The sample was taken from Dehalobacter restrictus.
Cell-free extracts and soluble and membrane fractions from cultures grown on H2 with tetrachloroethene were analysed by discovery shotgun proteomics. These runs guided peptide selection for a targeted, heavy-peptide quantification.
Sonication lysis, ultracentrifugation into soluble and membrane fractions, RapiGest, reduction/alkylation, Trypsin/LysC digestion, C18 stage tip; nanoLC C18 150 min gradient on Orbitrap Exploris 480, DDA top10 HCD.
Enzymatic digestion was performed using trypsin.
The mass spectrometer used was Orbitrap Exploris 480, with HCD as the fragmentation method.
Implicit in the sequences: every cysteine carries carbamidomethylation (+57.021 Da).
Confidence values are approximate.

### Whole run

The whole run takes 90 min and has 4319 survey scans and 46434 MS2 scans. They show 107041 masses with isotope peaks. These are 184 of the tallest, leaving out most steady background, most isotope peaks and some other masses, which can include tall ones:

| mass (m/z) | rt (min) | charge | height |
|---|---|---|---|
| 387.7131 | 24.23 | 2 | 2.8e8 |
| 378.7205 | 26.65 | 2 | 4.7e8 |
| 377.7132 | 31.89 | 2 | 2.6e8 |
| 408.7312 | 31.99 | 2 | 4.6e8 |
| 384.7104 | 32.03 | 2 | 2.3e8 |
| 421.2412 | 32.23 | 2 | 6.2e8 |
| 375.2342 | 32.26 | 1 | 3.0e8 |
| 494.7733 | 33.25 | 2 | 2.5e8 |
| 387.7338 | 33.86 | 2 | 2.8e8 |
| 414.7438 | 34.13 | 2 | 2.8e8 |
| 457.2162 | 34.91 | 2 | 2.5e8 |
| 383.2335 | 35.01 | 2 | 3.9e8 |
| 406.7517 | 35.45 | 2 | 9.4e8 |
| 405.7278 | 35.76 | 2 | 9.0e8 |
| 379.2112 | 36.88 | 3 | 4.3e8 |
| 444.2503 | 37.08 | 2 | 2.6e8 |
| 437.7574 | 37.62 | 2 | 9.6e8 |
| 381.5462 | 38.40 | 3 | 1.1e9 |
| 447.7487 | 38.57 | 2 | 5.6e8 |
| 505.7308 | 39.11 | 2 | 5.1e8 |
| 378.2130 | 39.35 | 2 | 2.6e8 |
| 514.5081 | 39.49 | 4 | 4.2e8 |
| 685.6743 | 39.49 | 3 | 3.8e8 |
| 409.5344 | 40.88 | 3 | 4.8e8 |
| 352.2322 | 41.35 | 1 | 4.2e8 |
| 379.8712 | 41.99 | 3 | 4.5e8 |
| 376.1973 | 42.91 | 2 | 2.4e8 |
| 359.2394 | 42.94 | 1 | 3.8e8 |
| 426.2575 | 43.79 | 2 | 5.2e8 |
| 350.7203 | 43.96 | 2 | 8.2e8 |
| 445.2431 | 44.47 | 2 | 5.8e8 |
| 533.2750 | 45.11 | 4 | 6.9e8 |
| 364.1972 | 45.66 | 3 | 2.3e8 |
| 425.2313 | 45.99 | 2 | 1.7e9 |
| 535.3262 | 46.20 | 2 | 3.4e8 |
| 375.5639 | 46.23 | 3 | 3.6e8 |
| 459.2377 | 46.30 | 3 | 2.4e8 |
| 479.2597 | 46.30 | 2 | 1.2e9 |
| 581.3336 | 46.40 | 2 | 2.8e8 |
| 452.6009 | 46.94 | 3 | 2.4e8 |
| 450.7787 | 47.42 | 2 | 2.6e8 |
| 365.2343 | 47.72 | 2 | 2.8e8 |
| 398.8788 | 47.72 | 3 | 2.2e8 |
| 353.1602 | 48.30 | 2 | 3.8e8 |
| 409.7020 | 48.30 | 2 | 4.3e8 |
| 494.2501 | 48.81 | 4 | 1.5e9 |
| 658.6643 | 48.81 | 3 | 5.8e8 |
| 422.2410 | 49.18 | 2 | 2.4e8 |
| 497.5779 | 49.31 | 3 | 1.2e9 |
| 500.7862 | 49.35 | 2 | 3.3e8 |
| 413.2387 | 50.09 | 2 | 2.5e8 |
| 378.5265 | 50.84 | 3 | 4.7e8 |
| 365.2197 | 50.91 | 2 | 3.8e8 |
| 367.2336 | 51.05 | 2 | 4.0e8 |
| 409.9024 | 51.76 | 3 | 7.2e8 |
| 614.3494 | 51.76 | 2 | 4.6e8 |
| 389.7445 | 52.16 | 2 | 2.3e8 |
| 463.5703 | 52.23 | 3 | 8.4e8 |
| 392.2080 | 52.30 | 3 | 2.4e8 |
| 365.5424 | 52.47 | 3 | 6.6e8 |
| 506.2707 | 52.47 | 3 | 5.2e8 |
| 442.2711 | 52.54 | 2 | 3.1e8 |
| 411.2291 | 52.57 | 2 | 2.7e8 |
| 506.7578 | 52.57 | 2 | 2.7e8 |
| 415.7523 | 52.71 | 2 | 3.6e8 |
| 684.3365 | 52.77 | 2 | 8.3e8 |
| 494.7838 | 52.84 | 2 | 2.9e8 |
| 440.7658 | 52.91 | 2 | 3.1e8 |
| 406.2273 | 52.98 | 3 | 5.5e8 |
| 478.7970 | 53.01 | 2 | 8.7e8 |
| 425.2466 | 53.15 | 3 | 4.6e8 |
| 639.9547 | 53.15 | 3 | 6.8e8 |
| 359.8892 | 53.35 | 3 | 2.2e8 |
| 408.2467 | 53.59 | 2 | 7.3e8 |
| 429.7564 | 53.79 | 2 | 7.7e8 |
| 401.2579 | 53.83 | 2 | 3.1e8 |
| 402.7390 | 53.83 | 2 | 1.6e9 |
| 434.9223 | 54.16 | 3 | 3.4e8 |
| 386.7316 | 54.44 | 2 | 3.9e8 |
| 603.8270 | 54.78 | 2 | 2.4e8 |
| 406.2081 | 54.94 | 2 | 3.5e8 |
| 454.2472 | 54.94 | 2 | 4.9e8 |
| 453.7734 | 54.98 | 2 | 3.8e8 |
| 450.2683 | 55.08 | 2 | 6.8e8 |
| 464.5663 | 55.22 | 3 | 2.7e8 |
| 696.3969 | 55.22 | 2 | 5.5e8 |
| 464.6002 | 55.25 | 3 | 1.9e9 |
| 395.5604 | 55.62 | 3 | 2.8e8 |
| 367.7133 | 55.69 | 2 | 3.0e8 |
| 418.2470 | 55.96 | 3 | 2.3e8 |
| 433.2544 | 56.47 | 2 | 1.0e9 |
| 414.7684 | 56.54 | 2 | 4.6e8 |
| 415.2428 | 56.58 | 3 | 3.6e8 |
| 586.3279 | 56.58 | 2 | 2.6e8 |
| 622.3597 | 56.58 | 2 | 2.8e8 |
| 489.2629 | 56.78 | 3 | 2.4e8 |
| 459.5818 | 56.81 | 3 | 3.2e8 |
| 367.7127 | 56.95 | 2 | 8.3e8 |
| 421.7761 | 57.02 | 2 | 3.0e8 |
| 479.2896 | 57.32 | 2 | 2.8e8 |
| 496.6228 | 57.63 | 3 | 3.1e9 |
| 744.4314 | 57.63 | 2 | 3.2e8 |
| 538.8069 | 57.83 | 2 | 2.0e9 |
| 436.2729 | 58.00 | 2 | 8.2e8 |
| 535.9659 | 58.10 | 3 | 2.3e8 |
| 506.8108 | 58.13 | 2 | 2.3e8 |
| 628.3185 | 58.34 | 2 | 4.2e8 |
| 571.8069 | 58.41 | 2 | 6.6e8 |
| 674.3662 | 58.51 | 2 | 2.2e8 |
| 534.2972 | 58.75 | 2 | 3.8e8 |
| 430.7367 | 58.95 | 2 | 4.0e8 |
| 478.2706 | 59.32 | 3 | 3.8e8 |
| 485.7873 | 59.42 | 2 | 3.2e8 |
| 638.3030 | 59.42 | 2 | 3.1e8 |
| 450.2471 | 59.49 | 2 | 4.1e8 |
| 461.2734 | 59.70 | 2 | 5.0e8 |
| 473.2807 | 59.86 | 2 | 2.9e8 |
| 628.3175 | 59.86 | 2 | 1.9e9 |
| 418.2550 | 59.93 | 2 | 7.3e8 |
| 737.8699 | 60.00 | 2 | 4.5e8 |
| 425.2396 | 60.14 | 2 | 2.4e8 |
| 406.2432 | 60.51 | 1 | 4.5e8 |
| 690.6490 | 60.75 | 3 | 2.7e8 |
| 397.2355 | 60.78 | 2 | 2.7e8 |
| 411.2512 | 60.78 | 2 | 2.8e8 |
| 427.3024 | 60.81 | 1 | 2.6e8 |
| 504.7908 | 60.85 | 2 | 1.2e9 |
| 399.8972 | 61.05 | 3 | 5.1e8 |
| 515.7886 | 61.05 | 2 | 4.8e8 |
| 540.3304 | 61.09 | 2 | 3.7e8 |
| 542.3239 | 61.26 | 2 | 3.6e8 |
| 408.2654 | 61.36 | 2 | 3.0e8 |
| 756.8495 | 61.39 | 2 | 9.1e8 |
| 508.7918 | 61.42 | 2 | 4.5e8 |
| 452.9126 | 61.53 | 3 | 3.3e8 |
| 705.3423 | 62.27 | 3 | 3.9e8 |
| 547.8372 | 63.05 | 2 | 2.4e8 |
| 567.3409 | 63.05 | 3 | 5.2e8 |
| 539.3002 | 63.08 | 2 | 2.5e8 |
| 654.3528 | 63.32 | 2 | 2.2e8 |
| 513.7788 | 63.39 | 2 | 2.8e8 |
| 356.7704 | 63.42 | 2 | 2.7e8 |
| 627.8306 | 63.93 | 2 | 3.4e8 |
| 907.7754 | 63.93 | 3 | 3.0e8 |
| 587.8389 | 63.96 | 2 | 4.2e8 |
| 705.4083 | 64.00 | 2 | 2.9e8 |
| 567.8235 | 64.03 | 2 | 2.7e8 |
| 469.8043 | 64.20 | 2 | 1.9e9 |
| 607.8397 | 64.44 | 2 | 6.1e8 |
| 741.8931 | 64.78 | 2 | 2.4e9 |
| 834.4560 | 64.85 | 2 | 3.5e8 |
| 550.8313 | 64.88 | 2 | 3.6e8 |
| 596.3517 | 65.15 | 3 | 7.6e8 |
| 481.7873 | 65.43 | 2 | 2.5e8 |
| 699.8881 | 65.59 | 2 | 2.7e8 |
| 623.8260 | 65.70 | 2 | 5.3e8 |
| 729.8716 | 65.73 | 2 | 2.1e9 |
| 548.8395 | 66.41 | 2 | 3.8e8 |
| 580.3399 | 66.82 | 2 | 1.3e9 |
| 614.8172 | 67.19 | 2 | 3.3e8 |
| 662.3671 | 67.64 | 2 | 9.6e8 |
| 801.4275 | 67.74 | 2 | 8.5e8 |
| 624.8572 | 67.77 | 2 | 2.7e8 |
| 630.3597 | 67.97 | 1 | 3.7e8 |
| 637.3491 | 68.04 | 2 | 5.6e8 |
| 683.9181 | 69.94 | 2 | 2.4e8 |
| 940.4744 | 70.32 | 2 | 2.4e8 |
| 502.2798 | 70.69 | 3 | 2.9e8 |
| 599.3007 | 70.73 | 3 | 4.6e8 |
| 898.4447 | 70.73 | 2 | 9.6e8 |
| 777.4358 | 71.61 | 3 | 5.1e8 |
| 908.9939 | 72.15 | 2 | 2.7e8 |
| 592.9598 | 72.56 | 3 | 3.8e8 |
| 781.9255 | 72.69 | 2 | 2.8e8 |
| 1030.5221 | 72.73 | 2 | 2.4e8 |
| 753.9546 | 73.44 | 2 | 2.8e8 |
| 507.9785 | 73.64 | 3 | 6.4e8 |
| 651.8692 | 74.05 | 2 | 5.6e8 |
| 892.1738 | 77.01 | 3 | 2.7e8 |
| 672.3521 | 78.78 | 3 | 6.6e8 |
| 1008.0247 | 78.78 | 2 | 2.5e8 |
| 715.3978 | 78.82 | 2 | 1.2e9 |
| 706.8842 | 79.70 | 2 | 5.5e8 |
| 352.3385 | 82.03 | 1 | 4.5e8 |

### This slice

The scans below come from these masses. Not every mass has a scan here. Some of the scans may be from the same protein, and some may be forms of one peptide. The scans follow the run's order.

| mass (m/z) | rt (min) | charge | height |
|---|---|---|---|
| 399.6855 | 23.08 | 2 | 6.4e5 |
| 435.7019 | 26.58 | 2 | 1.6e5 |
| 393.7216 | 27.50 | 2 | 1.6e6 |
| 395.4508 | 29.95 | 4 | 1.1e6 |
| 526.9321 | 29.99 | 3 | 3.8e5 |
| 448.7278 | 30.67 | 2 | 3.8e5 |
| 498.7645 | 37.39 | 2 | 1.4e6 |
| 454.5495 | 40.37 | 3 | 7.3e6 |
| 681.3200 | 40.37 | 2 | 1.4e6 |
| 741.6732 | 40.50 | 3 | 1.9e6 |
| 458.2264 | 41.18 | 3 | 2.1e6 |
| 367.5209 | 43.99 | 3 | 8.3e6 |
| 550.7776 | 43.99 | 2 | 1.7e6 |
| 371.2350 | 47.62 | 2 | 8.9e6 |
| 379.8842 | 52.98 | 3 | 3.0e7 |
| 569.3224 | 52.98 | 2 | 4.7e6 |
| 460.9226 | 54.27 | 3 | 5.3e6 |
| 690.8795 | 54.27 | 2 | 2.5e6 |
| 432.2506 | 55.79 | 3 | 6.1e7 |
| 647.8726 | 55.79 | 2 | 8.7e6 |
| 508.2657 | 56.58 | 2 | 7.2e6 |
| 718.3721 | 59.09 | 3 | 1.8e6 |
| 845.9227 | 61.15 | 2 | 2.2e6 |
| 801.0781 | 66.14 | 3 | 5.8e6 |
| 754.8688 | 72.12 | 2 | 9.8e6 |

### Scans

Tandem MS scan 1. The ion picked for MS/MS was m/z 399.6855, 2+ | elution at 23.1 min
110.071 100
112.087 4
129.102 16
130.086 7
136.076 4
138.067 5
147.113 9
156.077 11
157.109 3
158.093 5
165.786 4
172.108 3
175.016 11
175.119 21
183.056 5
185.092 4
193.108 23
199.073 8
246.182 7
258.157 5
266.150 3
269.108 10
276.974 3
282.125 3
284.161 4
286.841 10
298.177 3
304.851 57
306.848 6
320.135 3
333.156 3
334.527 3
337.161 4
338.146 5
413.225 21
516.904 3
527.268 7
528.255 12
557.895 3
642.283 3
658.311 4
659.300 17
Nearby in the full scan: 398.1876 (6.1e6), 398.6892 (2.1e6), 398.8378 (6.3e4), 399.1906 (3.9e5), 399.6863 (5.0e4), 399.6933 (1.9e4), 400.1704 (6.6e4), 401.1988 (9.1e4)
Interpretation: none found

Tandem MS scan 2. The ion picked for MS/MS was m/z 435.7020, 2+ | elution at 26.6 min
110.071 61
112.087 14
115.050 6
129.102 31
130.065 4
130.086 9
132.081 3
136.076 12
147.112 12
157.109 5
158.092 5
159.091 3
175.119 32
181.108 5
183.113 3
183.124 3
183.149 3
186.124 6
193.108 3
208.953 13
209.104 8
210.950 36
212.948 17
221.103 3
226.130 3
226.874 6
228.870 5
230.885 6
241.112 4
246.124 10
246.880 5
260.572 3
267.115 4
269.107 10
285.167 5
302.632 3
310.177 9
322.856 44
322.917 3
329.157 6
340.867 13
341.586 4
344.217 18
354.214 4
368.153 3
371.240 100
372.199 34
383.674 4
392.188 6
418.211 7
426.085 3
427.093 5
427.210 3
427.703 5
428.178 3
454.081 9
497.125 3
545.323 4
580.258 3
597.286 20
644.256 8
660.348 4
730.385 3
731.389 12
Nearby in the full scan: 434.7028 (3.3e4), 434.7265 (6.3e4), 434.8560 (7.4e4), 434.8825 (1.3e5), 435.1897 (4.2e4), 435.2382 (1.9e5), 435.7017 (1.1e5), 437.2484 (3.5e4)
Interpretation: unknown

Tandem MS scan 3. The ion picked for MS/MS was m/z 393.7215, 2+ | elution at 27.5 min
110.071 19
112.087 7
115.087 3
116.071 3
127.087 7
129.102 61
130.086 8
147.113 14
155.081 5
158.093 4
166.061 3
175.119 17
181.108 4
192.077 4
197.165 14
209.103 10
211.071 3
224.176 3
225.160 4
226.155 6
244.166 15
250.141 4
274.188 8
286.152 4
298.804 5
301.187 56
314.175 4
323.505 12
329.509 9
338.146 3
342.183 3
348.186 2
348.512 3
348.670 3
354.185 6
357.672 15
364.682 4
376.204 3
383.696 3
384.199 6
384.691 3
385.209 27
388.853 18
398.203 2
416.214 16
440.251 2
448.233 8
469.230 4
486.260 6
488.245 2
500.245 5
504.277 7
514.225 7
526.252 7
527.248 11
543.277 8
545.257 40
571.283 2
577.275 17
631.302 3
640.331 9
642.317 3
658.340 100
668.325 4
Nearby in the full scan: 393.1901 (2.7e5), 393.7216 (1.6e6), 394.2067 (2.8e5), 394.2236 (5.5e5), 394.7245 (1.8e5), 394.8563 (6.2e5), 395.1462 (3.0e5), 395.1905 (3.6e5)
Interpretation: none found

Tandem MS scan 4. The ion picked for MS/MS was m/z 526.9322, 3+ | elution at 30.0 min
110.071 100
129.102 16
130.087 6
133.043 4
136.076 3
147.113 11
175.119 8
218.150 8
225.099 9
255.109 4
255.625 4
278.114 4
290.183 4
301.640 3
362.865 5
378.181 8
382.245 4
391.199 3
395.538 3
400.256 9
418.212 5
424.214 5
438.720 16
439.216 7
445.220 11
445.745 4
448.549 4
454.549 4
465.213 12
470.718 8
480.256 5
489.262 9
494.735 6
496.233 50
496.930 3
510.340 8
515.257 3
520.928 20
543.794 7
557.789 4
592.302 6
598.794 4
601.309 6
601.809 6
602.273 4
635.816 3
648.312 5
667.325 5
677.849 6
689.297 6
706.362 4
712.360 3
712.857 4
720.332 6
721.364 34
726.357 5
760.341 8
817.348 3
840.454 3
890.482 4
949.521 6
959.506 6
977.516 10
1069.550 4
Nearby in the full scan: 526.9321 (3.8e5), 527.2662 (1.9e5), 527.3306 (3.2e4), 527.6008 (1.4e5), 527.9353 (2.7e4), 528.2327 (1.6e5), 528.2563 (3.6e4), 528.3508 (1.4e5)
Interpretation: HSERPVIASHSCAK, 99%
Protein: Membrane dipeptidase (GQ588_06320, A0A857DHA7)
Annotated peaks:
ion	m/z
imm H	110.071
y1-H2O	129.102
y1-NH3	130.087
imm C(cam)	133.043
y1	147.113
y2	218.150
b2	225.099
b4(2+)	255.625
y5(2+)	301.640
y3	378.181
b8(2+)	445.745
y4	465.213
b9-H2O(2+)	480.256
b9(2+)	489.262
precursor-H2O(3+)	520.928
b10(2+)	557.789
b11-H2O(2+)	592.302
b11(2+)	601.309
b11(2+) 13C	601.809
y5	602.273
y12(2+)	677.849
y6	689.297
b6	706.362
y13-H2O(2+)	712.360
y13-NH3(2+)	712.857
y13(2+)	721.364
y7	760.341
b8	890.482
a9	949.521
b9-H2O	959.506
b9	977.516
y10	1069.550

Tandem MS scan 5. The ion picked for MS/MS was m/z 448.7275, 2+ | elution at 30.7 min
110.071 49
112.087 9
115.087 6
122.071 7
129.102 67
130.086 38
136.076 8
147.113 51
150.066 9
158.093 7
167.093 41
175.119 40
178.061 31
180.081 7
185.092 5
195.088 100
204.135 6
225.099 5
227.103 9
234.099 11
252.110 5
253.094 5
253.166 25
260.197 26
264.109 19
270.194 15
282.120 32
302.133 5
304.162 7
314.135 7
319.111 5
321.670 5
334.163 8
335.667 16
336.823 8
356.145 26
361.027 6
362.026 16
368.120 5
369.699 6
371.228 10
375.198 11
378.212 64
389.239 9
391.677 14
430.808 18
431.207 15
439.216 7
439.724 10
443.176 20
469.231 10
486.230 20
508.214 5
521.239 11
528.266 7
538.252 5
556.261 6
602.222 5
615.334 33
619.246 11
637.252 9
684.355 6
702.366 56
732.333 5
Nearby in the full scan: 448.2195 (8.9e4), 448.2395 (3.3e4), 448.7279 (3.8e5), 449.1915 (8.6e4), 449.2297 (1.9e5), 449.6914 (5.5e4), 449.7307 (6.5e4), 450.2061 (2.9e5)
Interpretation: GHSPEELK, 99%
Protein: NAD(+)--rifampin ADP-ribosyltransferase (arr, A0A857DIK3)
Annotated peaks:
ion	m/z
imm H	110.071
y1-H2O	129.102
y1-NH3	130.086
y1	147.113
a2	167.093
SP internal	185.092
b2	195.088
HS internal	225.099
PE internal	227.103
y2	260.197
b3-H2O	264.109
b3	282.120
SPE internal	314.135
PEE internal	356.145
y3-H2O	371.228
y3	389.239
precursor-H2O(2+)	439.724
SPEE internal	443.176
PEEL internal	469.231
b5	508.214
y5	615.334
b6-H2O	619.246
b6	637.252
y6-H2O	684.355
y6	702.366
b7-H2O	732.333

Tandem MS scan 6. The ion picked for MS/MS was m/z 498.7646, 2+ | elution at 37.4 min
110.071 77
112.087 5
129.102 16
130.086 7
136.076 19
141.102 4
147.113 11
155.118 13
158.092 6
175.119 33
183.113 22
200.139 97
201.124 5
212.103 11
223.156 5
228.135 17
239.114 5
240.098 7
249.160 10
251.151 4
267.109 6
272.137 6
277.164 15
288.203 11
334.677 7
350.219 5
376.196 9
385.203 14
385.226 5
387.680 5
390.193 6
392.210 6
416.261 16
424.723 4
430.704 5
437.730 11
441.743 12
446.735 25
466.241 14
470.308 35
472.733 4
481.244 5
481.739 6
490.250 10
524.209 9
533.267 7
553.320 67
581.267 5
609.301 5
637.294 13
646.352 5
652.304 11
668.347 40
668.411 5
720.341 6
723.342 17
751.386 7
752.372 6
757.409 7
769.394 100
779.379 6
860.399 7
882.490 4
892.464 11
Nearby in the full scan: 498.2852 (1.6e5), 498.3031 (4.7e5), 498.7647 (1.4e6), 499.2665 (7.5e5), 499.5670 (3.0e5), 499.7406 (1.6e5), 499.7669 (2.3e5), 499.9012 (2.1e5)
Interpretation: NLTDHQLR, 99%
Protein: Membrane dipeptidase (GQ588_06320, A0A857DHA7)
Annotated peaks:
ion	m/z
imm H	110.071
imm R-NH3	112.087
y1-NH3	158.092
y1	175.119
a2	200.139
b2	228.135
y4(2+)	277.164
y2	288.203
y5(2+)	334.677
y6-H2O(2+)	376.196
y6(2+)	385.203
y3	416.261
y7(2+)	441.743
precursor-NH3(2+)	490.250
y4	553.320
b5	581.267
y5	668.347
y6-H2O	751.386
y6-NH3	752.372
y6	769.394

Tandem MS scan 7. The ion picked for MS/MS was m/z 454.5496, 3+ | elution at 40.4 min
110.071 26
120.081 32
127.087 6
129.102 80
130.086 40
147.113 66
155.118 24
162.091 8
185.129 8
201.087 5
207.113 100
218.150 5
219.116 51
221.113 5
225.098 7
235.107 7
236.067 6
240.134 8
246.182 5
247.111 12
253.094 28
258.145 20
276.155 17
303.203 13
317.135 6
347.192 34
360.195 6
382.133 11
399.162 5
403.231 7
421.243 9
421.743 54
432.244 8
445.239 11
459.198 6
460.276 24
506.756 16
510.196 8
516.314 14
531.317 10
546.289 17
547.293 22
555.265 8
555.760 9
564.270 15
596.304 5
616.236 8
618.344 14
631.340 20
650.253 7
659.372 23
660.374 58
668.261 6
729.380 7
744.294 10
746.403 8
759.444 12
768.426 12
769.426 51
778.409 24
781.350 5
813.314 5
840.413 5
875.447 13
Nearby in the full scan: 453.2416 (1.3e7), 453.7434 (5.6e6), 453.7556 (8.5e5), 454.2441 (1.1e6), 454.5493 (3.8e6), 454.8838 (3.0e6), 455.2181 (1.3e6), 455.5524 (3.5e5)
Interpretation: SFDHEQSALAEK, 99%
Protein: Mg-protoporphyrin IX chelatase (GQ588_01765, A0A857DGW5)
Annotated peaks:
ion	m/z
imm H	110.071
imm F	120.081
y1-H2O	129.102
y1-NH3	130.086
y1	147.113
AL internal	185.129
AE internal	201.087
a2	207.113
DH-CO internal	225.098
b2	235.107
DH internal	253.094
y2-H2O	258.145
y2	276.155
y3	347.192
DHE internal	382.133
y4	460.276
y9(2+)	506.756
DHEQ internal	510.196
y5	531.317
y10-H2O(2+)	555.265
y10-NH3(2+)	555.760
y10(2+)	564.270
b5	616.236
y6	618.344
y7-NH3	729.380
b6	744.294
y7	746.403
b7-H2O	813.314
y8	875.447

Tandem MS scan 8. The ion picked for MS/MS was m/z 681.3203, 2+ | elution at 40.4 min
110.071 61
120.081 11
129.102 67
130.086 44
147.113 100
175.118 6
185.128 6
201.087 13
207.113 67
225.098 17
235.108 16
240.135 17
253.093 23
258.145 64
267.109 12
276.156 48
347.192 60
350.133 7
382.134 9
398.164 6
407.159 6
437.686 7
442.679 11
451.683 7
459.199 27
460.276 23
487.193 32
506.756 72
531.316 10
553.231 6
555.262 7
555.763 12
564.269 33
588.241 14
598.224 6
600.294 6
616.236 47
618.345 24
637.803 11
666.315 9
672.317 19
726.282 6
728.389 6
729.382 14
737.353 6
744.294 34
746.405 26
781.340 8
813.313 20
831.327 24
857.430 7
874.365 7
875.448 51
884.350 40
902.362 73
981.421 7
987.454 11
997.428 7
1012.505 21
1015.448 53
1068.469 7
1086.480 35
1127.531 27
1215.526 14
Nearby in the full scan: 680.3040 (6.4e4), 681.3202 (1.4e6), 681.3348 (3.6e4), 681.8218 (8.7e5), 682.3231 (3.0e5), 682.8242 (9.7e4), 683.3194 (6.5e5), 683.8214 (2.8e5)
The same neutral mass as scan 7, in a different charge state and at about the same time. Shared peaks include that scan's y3, y4, y5, y6, y7, y8, y9(2+) and y10(2+).
Interpretation: SFDHEQSALAEK, 99%
Protein: Mg-protoporphyrin IX chelatase (GQ588_01765, A0A857DGW5)
Annotated peaks:
ion	m/z
imm H	110.071
imm F	120.081
y1-H2O	129.102
y1-NH3	130.086
y1	147.113
AL internal	185.128
AE internal	201.087
a2	207.113
DH-CO internal	225.098
b2	235.108
DH internal	253.093
y2-H2O	258.145
HE internal	267.109
y2	276.156
y3	347.192
b3	350.133
DHE internal	382.134
b7-H2O(2+)	407.159
b8-H2O(2+)	442.679
b8(2+)	451.683
a4	459.199
y4	460.276
b4	487.193
y9(2+)	506.756
y5	531.316
y10-H2O(2+)	555.262
y10(2+)	564.269
a5	588.241
b5-H2O	598.224
b5	616.236
y6	618.345
y11(2+)	637.803
precursor-H2O(2+)	672.317
b6-H2O	726.282
y7-H2O	728.389
y7-NH3	729.382
b6	744.294
y7	746.405
b7-H2O	813.313
b7	831.327
y8-H2O	857.430
a8	874.365
y8	875.448
b8-H2O	884.350
b8	902.362
a9	987.454
b9-H2O	997.428
y9	1012.505
b9	1015.448
b10-H2O	1068.469
b10	1086.480
y10	1127.531
b11	1215.526

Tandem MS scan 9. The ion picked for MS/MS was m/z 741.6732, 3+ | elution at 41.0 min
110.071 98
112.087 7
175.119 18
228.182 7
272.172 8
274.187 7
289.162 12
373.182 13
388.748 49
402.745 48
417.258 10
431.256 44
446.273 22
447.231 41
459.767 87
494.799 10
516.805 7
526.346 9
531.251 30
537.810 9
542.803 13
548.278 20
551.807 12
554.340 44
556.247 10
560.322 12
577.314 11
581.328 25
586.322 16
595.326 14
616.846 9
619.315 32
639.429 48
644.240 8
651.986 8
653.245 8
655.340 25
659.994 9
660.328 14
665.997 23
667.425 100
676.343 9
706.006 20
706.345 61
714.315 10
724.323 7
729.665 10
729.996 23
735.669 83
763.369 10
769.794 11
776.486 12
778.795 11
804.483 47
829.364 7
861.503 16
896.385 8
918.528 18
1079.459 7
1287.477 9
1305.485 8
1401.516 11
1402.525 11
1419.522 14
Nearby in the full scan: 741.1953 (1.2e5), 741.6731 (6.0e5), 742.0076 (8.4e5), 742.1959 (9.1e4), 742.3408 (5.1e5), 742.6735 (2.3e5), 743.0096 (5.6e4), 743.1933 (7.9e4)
Interpretation: none found

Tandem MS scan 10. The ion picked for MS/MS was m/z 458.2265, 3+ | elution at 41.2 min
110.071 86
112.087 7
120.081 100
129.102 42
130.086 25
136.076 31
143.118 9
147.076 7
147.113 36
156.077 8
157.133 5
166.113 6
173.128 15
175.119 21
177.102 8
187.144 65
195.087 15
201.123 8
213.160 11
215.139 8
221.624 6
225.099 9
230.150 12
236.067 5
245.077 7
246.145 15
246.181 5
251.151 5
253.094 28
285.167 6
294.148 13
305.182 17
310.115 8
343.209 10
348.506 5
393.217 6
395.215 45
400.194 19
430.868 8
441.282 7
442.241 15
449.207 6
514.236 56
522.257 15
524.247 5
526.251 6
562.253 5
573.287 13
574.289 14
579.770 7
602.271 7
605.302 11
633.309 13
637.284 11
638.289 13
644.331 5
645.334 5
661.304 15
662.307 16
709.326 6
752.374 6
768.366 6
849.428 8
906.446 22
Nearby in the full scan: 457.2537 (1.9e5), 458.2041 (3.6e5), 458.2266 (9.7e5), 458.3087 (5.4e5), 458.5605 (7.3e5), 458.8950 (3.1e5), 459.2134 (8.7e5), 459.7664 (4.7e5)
Interpretation: TLDHGPFYHGTK, 99%
Protein: NAD(+)--rifampin ADP-ribosyltransferase (arr, A0A857DIK3)
Annotated peaks:
ion	m/z
imm H	110.071
imm F	120.081
y1-H2O	129.102
y1-NH3	130.086
imm Y	136.076
y1	147.113
a2	187.144
HG internal	195.087
b2	215.139
y4(2+)	221.624
DH-CO internal	225.099
y2-H2O	230.150
DH internal	253.094
y5-H2O(2+)	294.148
y3	305.182
DHG internal	310.115
y9(3+)	348.506
y4	442.241
y9(2+)	522.257
b5	524.247
y10(2+)	579.770
PFYHG internal	602.271
y5	605.302
y6	752.374
b7	768.366
y7	849.428
y8	906.446
Likely interfering peptide: RQDNFADEVM(+15.99)K [z=3] - b2 285.167, y3 393.217, b3 400.194, b4 514.236, y5 637.284, b5 661.304

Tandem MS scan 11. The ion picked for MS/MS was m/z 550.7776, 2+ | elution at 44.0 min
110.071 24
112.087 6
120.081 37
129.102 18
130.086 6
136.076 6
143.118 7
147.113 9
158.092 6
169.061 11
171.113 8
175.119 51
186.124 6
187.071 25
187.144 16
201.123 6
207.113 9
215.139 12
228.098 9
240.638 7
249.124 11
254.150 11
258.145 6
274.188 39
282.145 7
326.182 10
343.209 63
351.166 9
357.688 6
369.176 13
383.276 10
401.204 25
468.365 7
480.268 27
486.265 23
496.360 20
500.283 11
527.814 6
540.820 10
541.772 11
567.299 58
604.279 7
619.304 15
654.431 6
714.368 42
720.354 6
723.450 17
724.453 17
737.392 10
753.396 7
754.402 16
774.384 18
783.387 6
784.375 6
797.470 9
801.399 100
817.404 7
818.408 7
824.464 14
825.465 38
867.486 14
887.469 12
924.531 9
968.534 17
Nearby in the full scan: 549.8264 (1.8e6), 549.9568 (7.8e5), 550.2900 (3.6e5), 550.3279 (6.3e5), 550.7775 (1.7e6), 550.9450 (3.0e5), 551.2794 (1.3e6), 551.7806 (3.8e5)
Interpretation: EGISFSHPAR, 99%
Protein: Mg-protoporphyrin IX chelatase (GQ588_01765, A0A857DGW5)
Annotated peaks:
ion	m/z
imm H	110.071
imm R-NH3	112.087
imm F	120.081
GI-CO internal	143.118
y1-NH3	158.092
b2-H2O	169.061
GI internal	171.113
y1	175.119
b2	187.071
IS internal	201.123
GIS internal	258.145
b3-H2O	282.145
y3-NH3	326.182
y3	343.209
y6(2+)	357.688
b4-H2O	369.176
y7(2+)	401.204
y4	480.268
precursor-H2O(2+)	541.772
y5	567.299
y6	714.368
y7-H2O	783.387
y7-NH3	784.375
y7	801.399

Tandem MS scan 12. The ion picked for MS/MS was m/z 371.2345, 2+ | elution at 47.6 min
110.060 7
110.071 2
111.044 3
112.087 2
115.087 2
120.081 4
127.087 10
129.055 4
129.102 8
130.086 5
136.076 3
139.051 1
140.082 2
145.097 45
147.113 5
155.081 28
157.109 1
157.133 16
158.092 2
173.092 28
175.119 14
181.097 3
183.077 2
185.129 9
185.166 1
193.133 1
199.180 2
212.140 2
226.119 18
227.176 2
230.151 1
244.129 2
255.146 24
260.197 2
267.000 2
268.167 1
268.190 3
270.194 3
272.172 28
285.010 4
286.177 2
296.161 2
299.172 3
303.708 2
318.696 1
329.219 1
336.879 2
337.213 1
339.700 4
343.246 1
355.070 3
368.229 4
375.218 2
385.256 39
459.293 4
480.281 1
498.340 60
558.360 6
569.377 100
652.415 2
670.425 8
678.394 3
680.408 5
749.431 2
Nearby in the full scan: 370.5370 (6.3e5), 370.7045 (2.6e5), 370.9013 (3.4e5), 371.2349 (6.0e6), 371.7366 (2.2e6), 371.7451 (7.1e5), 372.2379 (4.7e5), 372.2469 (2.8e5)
Interpretation: ATALLPR, 99%
Protein: Mg-protoporphyrin IX chelatase (GQ588_01765, A0A857DGW5)
Annotated peaks:
ion	m/z
imm R-NH3	112.087
a2	145.097
b2-H2O	155.081
y1-H2O	157.109
AL-CO internal	157.133
y1-NH3	158.092
b2	173.092
y1	175.119
AL internal	185.129
LL-CO internal	199.180
b3-H2O	226.119
LL internal	227.176
b3	244.129
y2-NH3	255.146
TAL-H2O internal	268.167
y2	272.172
TAL internal	286.177
y3-NH3	368.229
y3	385.256
y4	498.340
y5	569.377
y6-H2O	652.415
y6	670.425

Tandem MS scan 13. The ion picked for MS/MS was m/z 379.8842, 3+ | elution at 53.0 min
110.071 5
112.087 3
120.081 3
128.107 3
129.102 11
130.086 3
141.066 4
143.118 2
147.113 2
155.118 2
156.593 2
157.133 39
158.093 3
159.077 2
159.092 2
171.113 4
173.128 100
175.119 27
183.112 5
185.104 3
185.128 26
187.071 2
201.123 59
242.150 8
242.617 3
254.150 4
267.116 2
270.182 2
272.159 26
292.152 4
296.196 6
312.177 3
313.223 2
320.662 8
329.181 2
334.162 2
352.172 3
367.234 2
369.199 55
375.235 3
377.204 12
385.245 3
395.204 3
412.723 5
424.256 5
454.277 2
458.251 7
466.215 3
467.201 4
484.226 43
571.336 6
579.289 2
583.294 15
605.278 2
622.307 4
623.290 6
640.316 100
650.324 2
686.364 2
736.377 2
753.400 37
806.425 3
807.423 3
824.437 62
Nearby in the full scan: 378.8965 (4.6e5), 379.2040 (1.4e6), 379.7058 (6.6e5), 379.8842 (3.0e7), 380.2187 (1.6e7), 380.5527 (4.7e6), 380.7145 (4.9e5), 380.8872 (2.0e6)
Interpretation: ISIALGVDGHR, 99%
Protein: Mg-protoporphyrin IX chelatase (GQ588_01765, A0A857DGW5)
Annotated peaks:
ion	m/z
imm H	110.071
imm R-NH3	112.087
LG-CO internal	143.118
y2(2+)	156.593
IA-CO internal	157.133
y1-NH3	158.093
LG internal	171.113
a2	173.128
y1	175.119
b2-H2O	183.112
y3(2+)	185.104
IA internal	185.128
b2	201.123
ALG internal	242.150
y4(2+)	242.617
SIA-H2O internal	254.150
LGV internal	270.182
SIA internal	272.159
y5(2+)	292.152
b3-H2O	296.196
y2	312.177
y6(2+)	320.662
y3-NH3	352.172
b4-H2O	367.234
y3	369.199
y7(2+)	377.204
b4	385.245
y8(2+)	412.723
y4-H2O	466.215
y4-NH3	467.201
y4	484.226
y5	583.294
y6-H2O	622.307
y6-NH3	623.290
y6	640.316
y7-NH3	736.377
y7	753.400
y8-H2O	806.425
y8-H2O 13C	807.423
y8	824.437

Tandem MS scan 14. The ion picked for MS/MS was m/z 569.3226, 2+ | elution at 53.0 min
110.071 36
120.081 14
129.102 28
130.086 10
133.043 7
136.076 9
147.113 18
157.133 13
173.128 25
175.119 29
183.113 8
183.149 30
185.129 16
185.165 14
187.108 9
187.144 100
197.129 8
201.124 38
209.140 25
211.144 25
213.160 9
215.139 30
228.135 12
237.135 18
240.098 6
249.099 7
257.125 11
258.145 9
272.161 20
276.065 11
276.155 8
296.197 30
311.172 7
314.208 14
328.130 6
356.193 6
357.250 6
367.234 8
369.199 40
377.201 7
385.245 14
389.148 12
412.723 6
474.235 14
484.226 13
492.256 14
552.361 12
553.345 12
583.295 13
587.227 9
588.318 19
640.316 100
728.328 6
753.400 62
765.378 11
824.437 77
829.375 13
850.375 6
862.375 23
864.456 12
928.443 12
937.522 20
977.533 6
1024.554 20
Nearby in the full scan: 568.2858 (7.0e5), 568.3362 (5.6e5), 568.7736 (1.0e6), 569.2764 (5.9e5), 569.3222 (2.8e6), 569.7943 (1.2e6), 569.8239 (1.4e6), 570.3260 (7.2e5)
The same neutral mass as scan 13, at another charge and at about the same time. The peaks in common include that scan's y3, y4, y5, y6, y7, y7(2+), y8 and y8(2+).
Interpretation: ISIALGVDGHR, 99%
Protein: Mg-protoporphyrin IX chelatase (GQ588_01765, A0A857DGW5)
Annotated peaks:
ion	m/z
imm H	110.071
IA-CO internal	157.133
a2	173.128
y1	175.119
b2-H2O	183.113
IA internal	185.129
b2	201.124
SIA internal	272.161
b3-H2O	296.197
b3	314.208
a4	357.250
b4-H2O	367.234
y3	369.199
y7(2+)	377.201
b4	385.245
y8(2+)	412.723
y4	484.226
y5	583.295
y6	640.316
y7	753.400
y8	824.437
y9	937.522
y10	1024.554

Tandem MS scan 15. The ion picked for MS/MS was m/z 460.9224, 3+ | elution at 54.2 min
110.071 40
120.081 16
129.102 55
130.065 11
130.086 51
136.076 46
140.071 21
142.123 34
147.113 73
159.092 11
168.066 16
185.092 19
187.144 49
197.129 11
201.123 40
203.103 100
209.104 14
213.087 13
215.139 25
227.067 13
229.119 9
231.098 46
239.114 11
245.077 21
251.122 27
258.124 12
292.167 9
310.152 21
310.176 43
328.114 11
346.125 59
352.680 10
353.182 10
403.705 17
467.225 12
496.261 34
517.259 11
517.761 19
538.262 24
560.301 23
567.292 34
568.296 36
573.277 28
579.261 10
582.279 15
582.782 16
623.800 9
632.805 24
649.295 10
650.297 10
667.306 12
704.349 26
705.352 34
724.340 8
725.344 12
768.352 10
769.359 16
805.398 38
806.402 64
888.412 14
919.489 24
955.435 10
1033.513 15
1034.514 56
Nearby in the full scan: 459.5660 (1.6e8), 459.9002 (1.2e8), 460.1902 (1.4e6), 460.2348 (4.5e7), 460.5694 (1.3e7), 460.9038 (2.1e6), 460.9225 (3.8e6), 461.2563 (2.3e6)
Interpretation: KYPFTAIVGQEK, 90%
Protein: Mg-protoporphyrin IX chelatase (GQ588_01765, A0A857DGW5)
Annotated peaks:
ion	m/z
imm F	120.081
y1-H2O	129.102
y1-NH3	130.086
imm Y	136.076
y1	147.113
b2	292.167
y5	560.301
Likely interfering peptide: ITEDITHAWYK [z=3] - b2 215.139, y2 310.176, y4 567.292, y5 704.349, y6 805.398, y8 1033.513

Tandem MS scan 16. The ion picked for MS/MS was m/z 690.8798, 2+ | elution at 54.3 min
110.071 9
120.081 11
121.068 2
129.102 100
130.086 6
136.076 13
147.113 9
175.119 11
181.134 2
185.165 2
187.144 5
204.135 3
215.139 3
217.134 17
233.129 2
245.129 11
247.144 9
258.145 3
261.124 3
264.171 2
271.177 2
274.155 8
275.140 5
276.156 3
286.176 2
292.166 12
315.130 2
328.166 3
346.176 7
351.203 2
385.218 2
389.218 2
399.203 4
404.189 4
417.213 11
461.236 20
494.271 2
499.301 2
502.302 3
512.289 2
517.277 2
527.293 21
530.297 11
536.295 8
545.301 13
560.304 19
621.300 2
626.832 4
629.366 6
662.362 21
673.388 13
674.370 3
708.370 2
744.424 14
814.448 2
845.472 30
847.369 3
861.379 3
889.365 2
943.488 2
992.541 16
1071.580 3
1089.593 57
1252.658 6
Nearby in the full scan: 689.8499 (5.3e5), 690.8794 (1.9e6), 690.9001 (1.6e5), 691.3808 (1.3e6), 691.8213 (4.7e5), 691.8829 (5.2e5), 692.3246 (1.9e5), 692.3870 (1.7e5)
The same neutral mass as scan 15, in a different charge state and at about the same time. The peaks in common include that scan's b2, y1 and y5.
Interpretation: KYPFTAIVGQEK, 99%
Protein: Mg-protoporphyrin IX chelatase (GQ588_01765, A0A857DGW5)
Annotated peaks:
ion	m/z
imm F	120.081
y1-H2O	129.102
y1-NH3	130.086
imm Y	136.076
y1	147.113
PF-CO internal	217.134
YP-CO internal	233.129
PF internal	245.129
y2-H2O	258.145
YP internal	261.124
a2	264.171
b2-H2O	274.155
b2-NH3	275.140
y2	276.156
TAI internal	286.176
b2	292.166
GQE internal	315.130
b6-NH3(2+)	346.176
b3	389.218
PFTA internal	417.213
y4	461.236
PFTAI internal	530.297
y10(2+)	545.301
y5	560.304
y11(2+)	626.832
PFTAIV internal	629.366
y6	673.388
b6	708.370
y7	744.424
y8	845.472
y9	992.541
y10-H2O	1071.580
y10	1089.593
y11	1252.658

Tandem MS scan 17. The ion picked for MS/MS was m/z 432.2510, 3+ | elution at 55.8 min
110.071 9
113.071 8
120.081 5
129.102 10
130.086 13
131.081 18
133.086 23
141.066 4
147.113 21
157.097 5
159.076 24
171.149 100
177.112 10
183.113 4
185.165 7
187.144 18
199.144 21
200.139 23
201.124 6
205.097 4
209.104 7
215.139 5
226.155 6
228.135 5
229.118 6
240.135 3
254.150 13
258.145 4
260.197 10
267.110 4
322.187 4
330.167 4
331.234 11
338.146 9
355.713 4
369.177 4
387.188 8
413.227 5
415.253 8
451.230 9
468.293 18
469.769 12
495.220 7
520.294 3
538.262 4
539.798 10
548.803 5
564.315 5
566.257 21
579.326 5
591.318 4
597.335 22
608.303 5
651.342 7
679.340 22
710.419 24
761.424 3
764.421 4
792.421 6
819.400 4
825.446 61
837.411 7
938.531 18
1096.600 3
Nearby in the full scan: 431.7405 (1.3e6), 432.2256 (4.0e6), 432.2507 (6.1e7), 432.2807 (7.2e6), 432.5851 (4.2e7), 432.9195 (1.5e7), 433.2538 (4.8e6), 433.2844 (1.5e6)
Interpretation: VVGTLDIEHAIK, 99%
Protein: Mg-protoporphyrin IX chelatase (GQ588_01765, A0A857DGW5)
Annotated peaks:
ion	m/z
imm H	110.071
y1-H2O	129.102
y1-NH3	130.086
GT-CO internal	131.081
GT-H2O internal	141.066
y1	147.113
VG internal	157.097
GT internal	159.076
a2	171.149
TL-CO internal	187.144
b2	199.144
LD-CO internal	201.124
HA internal	209.104
TL internal	215.139
LD internal	229.118
VGT-H2O internal	240.135
VGT internal	258.145
y2	260.197
EH internal	267.110
HAI internal	322.187
TLD internal	330.167
y3	331.234
EHA internal	338.146
y6(2+)	355.713
GTLD internal	387.188
y7(2+)	413.227
IEHA internal	451.230
y4	468.293
y8(2+)	469.769
DIEH internal	495.220
y9(2+)	520.294
y10-H2O(2+)	539.798
y10(2+)	548.803
y5-H2O	579.326
y5	597.335
y6	710.419
y7	825.446
y8	938.531
y10	1096.600

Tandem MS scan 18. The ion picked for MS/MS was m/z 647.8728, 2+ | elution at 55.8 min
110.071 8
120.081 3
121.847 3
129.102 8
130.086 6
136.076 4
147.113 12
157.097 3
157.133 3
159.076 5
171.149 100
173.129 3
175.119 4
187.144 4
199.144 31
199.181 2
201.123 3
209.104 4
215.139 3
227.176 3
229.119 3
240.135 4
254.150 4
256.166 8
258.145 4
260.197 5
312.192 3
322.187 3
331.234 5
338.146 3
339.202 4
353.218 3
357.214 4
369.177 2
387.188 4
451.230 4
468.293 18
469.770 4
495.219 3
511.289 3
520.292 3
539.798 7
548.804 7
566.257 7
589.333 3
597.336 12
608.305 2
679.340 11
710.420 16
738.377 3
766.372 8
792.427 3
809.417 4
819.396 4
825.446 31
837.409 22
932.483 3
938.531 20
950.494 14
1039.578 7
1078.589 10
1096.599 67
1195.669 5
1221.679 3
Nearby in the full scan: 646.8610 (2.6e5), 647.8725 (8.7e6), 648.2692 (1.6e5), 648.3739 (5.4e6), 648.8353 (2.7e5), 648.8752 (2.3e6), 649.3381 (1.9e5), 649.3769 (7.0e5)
Same neutral mass as scan 17, in a different charge state and at about the same time. Recurring here: that scan's y5, y6, y7, y8, y8(2+), y9(2+), y10 and y10(2+).
Interpretation: VVGTLDIEHAIK, 99%
Protein: Mg-protoporphyrin IX chelatase (GQ588_01765, A0A857DGW5)
Annotated peaks:
ion	m/z
imm H	110.071
y1-H2O	129.102
y1-NH3	130.086
y1	147.113
VG internal	157.097
GT internal	159.076
a2	171.149
TL-CO internal	187.144
b2	199.144
LD-CO internal	201.123
HA internal	209.104
TL internal	215.139
LD internal	229.119
VGT-H2O internal	240.135
b3	256.166
VGT internal	258.145
y2	260.197
HAI internal	322.187
y3	331.234
EHA internal	338.146
b4-H2O	339.202
b4	357.214
GTLD internal	387.188
IEHA internal	451.230
y4	468.293
y8(2+)	469.770
DIEH internal	495.219
y9-H2O(2+)	511.289
y9(2+)	520.292
y10-H2O(2+)	539.798
y10(2+)	548.804
y11-H2O(2+)	589.333
y5	597.336
y6	710.420
y7	825.446
y8	938.531
y9	1039.578
y10-H2O	1078.589
y10	1096.599
y11	1195.669

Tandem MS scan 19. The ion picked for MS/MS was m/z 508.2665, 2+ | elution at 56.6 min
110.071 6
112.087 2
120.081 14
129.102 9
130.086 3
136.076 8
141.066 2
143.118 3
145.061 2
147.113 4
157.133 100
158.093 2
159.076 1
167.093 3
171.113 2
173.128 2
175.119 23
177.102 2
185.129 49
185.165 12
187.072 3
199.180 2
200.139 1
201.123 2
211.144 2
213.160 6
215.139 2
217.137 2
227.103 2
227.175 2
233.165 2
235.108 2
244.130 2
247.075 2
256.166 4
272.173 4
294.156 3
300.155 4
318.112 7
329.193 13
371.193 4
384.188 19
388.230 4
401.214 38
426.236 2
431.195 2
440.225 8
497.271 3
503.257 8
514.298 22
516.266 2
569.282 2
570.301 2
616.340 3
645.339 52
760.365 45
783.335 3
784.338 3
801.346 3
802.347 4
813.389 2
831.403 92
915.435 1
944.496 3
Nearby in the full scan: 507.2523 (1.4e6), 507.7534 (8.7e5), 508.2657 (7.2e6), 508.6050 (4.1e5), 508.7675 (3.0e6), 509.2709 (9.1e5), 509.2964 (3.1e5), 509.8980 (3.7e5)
Interpretation: ALADMLPER, 99%
Protein: Mg-protoporphyrin IX chelatase (GQ588_01765, A0A857DGW5)
Annotated peaks:
ion	m/z
imm R-NH3	112.087
a2	157.133
y1-NH3	158.093
AD-CO internal	159.076
y1	175.119
b2	185.129
AD internal	187.072
LP internal	211.144
PE internal	227.103
DM internal	247.075
b3	256.166
LAD internal	300.155
ADM internal	318.112
b4	371.193
y3-NH3	384.188
y3	401.214
LADM internal	431.195
y4-NH3	497.271
y4	514.298
y5	645.339
y6	760.365
y7-H2O	813.389
y7	831.403
y8	944.496

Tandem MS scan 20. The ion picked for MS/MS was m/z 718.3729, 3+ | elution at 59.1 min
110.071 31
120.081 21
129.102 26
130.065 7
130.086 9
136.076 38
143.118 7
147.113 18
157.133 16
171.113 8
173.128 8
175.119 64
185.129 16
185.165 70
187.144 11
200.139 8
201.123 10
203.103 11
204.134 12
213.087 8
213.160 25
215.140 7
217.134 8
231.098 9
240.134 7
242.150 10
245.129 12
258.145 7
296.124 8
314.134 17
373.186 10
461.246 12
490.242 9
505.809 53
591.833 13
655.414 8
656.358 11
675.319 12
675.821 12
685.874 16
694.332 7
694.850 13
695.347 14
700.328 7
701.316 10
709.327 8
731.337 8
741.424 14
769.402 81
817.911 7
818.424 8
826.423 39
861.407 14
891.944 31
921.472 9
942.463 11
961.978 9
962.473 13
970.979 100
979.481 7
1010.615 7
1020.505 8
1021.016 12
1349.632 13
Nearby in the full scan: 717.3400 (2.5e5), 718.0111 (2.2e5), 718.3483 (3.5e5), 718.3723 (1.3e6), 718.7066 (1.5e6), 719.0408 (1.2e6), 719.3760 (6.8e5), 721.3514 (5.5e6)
Interpretation: LVGTMNPEEGDLRPQLLDR, 50% or LVGTMNPEEGDLRPQLIDR, 50%
Protein: Mg-protoporphyrin IX chelatase (GQ588_01765, A0A857DGW5)
Annotated peaks, taking the likeliest candidate:
ion	m/z
y1	175.119
a2	185.165
b2	213.160
VGT-H2O internal	240.134
QL internal	242.150
VGT internal	258.145
y8(2+)	505.809
y10(2+)	591.833
y11(2+)	656.358
y6	741.424
y13(2+)	769.402
y14-NH3(2+)	817.911
y14(2+)	826.423
y15(2+)	891.944
y16(2+)	942.463
y17-H2O(2+)	961.978
y17-NH3(2+)	962.473
y17(2+)	970.979
y8	1010.615
y18(2+)	1020.505
y18(2+) 13C	1021.016

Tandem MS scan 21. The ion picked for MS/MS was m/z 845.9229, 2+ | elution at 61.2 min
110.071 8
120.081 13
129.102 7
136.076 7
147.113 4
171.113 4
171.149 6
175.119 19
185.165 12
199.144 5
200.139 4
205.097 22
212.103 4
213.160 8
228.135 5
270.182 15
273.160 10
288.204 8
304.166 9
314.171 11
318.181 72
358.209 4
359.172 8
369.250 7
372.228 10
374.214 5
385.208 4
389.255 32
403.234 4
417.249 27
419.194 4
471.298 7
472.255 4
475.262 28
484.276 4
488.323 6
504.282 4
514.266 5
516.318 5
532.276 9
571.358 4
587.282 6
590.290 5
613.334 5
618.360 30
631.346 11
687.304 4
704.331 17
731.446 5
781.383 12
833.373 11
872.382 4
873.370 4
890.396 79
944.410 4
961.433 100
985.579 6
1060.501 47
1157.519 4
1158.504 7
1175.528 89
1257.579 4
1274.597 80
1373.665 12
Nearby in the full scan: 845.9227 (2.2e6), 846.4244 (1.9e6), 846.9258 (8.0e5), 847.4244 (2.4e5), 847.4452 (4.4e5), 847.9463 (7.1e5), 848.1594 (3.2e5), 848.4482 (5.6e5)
Interpretation: FGLVVDVAGENDTAQR, 99%
Protein: Mg-protoporphyrin IX chelatase (GQ588_01765, A0A857DGW5)
Annotated peaks:
ion	m/z
imm F	120.081
GL internal	171.113
VV-CO internal	171.149
y1	175.119
LV-CO internal	185.165
VV internal	199.144
b2	205.097
LV internal	213.160
VAG internal	228.135
GLV internal	270.182
VVD internal	314.171
b3	318.181
GLVV internal	369.250
y3	374.214
VDVA internal	385.208
a4	389.255
b4	417.249
y4	475.262
a5	488.323
b5	516.318
y5	590.290
b6-H2O	613.334
b6	631.346
y6-NH3	687.304
y6	704.331
y7	833.373
y8-H2O	872.382
y8-NH3	873.370
y8	890.396
y9-NH3	944.410
y9	961.433
y10	1060.501
y11-H2O	1157.519
y11-NH3	1158.504
y11	1175.528
y12-NH3	1257.579
y12	1274.597
y13	1373.665

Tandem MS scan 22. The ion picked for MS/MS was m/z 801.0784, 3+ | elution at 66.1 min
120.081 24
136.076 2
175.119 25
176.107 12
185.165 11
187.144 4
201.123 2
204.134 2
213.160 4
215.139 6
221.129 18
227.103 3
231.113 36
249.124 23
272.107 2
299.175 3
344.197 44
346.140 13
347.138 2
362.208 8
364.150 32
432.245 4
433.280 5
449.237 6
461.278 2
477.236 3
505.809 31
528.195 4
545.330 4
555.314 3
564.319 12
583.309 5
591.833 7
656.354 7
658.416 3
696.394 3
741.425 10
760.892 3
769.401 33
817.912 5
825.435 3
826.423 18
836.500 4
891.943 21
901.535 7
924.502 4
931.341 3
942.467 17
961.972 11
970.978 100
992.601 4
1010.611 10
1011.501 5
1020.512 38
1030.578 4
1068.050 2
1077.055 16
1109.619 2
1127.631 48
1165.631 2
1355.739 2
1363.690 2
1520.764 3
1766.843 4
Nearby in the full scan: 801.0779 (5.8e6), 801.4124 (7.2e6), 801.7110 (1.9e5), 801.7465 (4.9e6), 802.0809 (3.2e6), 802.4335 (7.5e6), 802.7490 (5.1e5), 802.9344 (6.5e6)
Interpretation: FTLVGTMNPEEGDLRPQLLDR, 99%
Protein: Mg-protoporphyrin IX chelatase (GQ588_01765, A0A857DGW5)
Annotated peaks:
ion	m/z
imm F	120.081
y1	175.119
LV-CO internal	185.165
TL-CO internal	187.144
LV internal	213.160
TL internal	215.139
a2	221.129
PE internal	227.103
b2-H2O	231.113
b2	249.124
b3-H2O	344.197
TMN internal	347.138
b3	362.208
a4	433.280
b4	461.278
y8(2+)	505.809
PEEGD internal	528.195
y10(2+)	591.833
y11(2+)	656.354
y6	741.425
y13-NH3(2+)	760.892
y13(2+)	769.401
y14-NH3(2+)	817.912
y14(2+)	826.423
y15(2+)	891.943
y16(2+)	942.467
y17-H2O(2+)	961.972
y17(2+)	970.978
y8-H2O	992.601
y8	1010.611
y18-H2O(2+)	1011.501
y18(2+)	1020.512
y19-H2O(2+)	1068.050
y19(2+)	1077.055
y10-NH3	1165.631
y13-NH3	1520.764

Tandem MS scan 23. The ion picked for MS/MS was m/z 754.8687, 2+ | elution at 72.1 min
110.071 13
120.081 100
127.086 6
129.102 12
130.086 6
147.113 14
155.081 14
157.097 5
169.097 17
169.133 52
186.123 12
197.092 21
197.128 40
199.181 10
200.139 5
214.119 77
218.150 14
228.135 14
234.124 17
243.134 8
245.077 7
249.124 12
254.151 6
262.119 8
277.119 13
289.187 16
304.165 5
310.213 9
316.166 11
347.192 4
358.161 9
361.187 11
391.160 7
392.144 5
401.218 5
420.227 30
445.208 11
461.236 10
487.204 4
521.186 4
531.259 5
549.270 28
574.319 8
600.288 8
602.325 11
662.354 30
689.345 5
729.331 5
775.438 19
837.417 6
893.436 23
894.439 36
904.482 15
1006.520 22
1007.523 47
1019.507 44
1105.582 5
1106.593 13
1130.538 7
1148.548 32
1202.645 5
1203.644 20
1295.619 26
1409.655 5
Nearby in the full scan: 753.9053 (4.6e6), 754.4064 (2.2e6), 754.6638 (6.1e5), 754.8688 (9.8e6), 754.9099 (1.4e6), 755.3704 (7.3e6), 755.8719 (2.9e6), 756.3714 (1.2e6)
Interpretation: VNFEDELLEMAAK, 99%
Protein: Mg-protoporphyrin IX chelatase (GQ588_01765, A0A857DGW5)
Annotated peaks:
ion	m/z
imm F	120.081
y1-H2O	129.102
y1-NH3	130.086
y1	147.113
a2	186.123
b2-NH3	197.092
y2-H2O	200.139
b2	214.119
y2	218.150
NF-CO internal	234.124
EL internal	243.134
ED internal	245.077
FE-CO internal	249.124
NF internal	262.119
FE internal	277.119
y3	289.187
DEL internal	358.161
b3	361.187
NFE internal	391.160
FED internal	392.144
y4	420.227
LEMA internal	445.208
EDEL internal	487.204
FEDE internal	521.186
y5-H2O	531.259
y5	549.270
y6	662.354
y7	775.438
y8	904.482
y9	1019.507
y10-H2O	1130.538
y10	1148.548
y11	1295.619
y12	1409.655
Likely interfering peptide: VGFPVLGFDINAEK [z=2] - b2 157.097, b3 304.165, y3 347.192, b4 401.218, y4 461.236, y5 574.319, y6 689.345, y8 893.436, y9 1006.520, y10 1105.582, y11 1202.645

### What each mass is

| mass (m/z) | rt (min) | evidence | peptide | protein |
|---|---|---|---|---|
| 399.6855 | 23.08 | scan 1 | not assigned | - |
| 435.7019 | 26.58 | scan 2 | not assigned | - |
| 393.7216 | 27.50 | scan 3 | not assigned | - |
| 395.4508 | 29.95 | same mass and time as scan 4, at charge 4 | HSERPVIASHSCAK | Membrane dipeptidase (A0A857DHA7) |
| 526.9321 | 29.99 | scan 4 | HSERPVIASHSCAK | Membrane dipeptidase (A0A857DHA7) |
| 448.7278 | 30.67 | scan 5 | GHSPEELK | arr |
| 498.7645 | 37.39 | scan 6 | NLTDHQLR | Membrane dipeptidase (A0A857DHA7) |
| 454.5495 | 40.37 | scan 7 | SFDHEQSALAEK | Mg-protoporphyrin IX chelatase (A0A857DGW5) |
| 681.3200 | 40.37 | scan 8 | SFDHEQSALAEK | Mg-protoporphyrin IX chelatase (A0A857DGW5) |
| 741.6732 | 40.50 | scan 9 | not assigned | - |
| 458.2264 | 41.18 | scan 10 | TLDHGPFYHGTK | arr |
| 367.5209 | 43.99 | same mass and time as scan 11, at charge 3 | EGISFSHPAR | Mg-protoporphyrin IX chelatase (A0A857DGW5) |
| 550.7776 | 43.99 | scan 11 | EGISFSHPAR | Mg-protoporphyrin IX chelatase (A0A857DGW5) |
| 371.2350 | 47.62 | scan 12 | ATALLPR | Mg-protoporphyrin IX chelatase (A0A857DGW5) |
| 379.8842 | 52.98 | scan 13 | ISIALGVDGHR | Mg-protoporphyrin IX chelatase (A0A857DGW5) |
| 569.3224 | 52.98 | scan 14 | ISIALGVDGHR | Mg-protoporphyrin IX chelatase (A0A857DGW5) |
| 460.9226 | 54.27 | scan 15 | KYPFTAIVGQEK | Mg-protoporphyrin IX chelatase (A0A857DGW5) |
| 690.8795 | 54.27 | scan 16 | KYPFTAIVGQEK | Mg-protoporphyrin IX chelatase (A0A857DGW5) |
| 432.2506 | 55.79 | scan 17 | VVGTLDIEHAIK | Mg-protoporphyrin IX chelatase (A0A857DGW5) |
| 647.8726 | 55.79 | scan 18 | VVGTLDIEHAIK | Mg-protoporphyrin IX chelatase (A0A857DGW5) |
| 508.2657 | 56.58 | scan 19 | ALADMLPER | Mg-protoporphyrin IX chelatase (A0A857DGW5) |
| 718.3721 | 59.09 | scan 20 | LVGTMNPEEGDLRPQLLDR (I or L uncertain) | Mg-protoporphyrin IX chelatase (A0A857DGW5) |
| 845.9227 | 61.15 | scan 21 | FGLVVDVAGENDTAQR | Mg-protoporphyrin IX chelatase (A0A857DGW5) |
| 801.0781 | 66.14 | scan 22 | FTLVGTMNPEEGDLRPQLLDR | Mg-protoporphyrin IX chelatase (A0A857DGW5) |
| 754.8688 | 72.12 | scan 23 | VNFEDELLEMAAK | Mg-protoporphyrin IX chelatase (A0A857DGW5) |

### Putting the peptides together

- Scans 4 and 6: 2 peptides of Membrane dipeptidase (GQ588_06320, A0A857DHA7). These scans cover residues 188-201 and 209-216 of its 317 residues.
- Scans 5 and 10: 2 peptides of NAD(+)--rifampin ADP-ribosyltransferase (arr, A0A857DIK3). These scans cover residues 12-23 and 118-125 of its 144 residues.
- Scans 7, 8, 11, 12, 13, 14, 15, 16, 17, 18, 19, 20, 21, 22 and 23: 11 peptides of Mg-protoporphyrin IX chelatase (GQ588_01765, A0A857DGW5). These scans cover residues 7-18, 51-59, 112-123, 172-218, 238-249 and 253-283 of its 348 residues.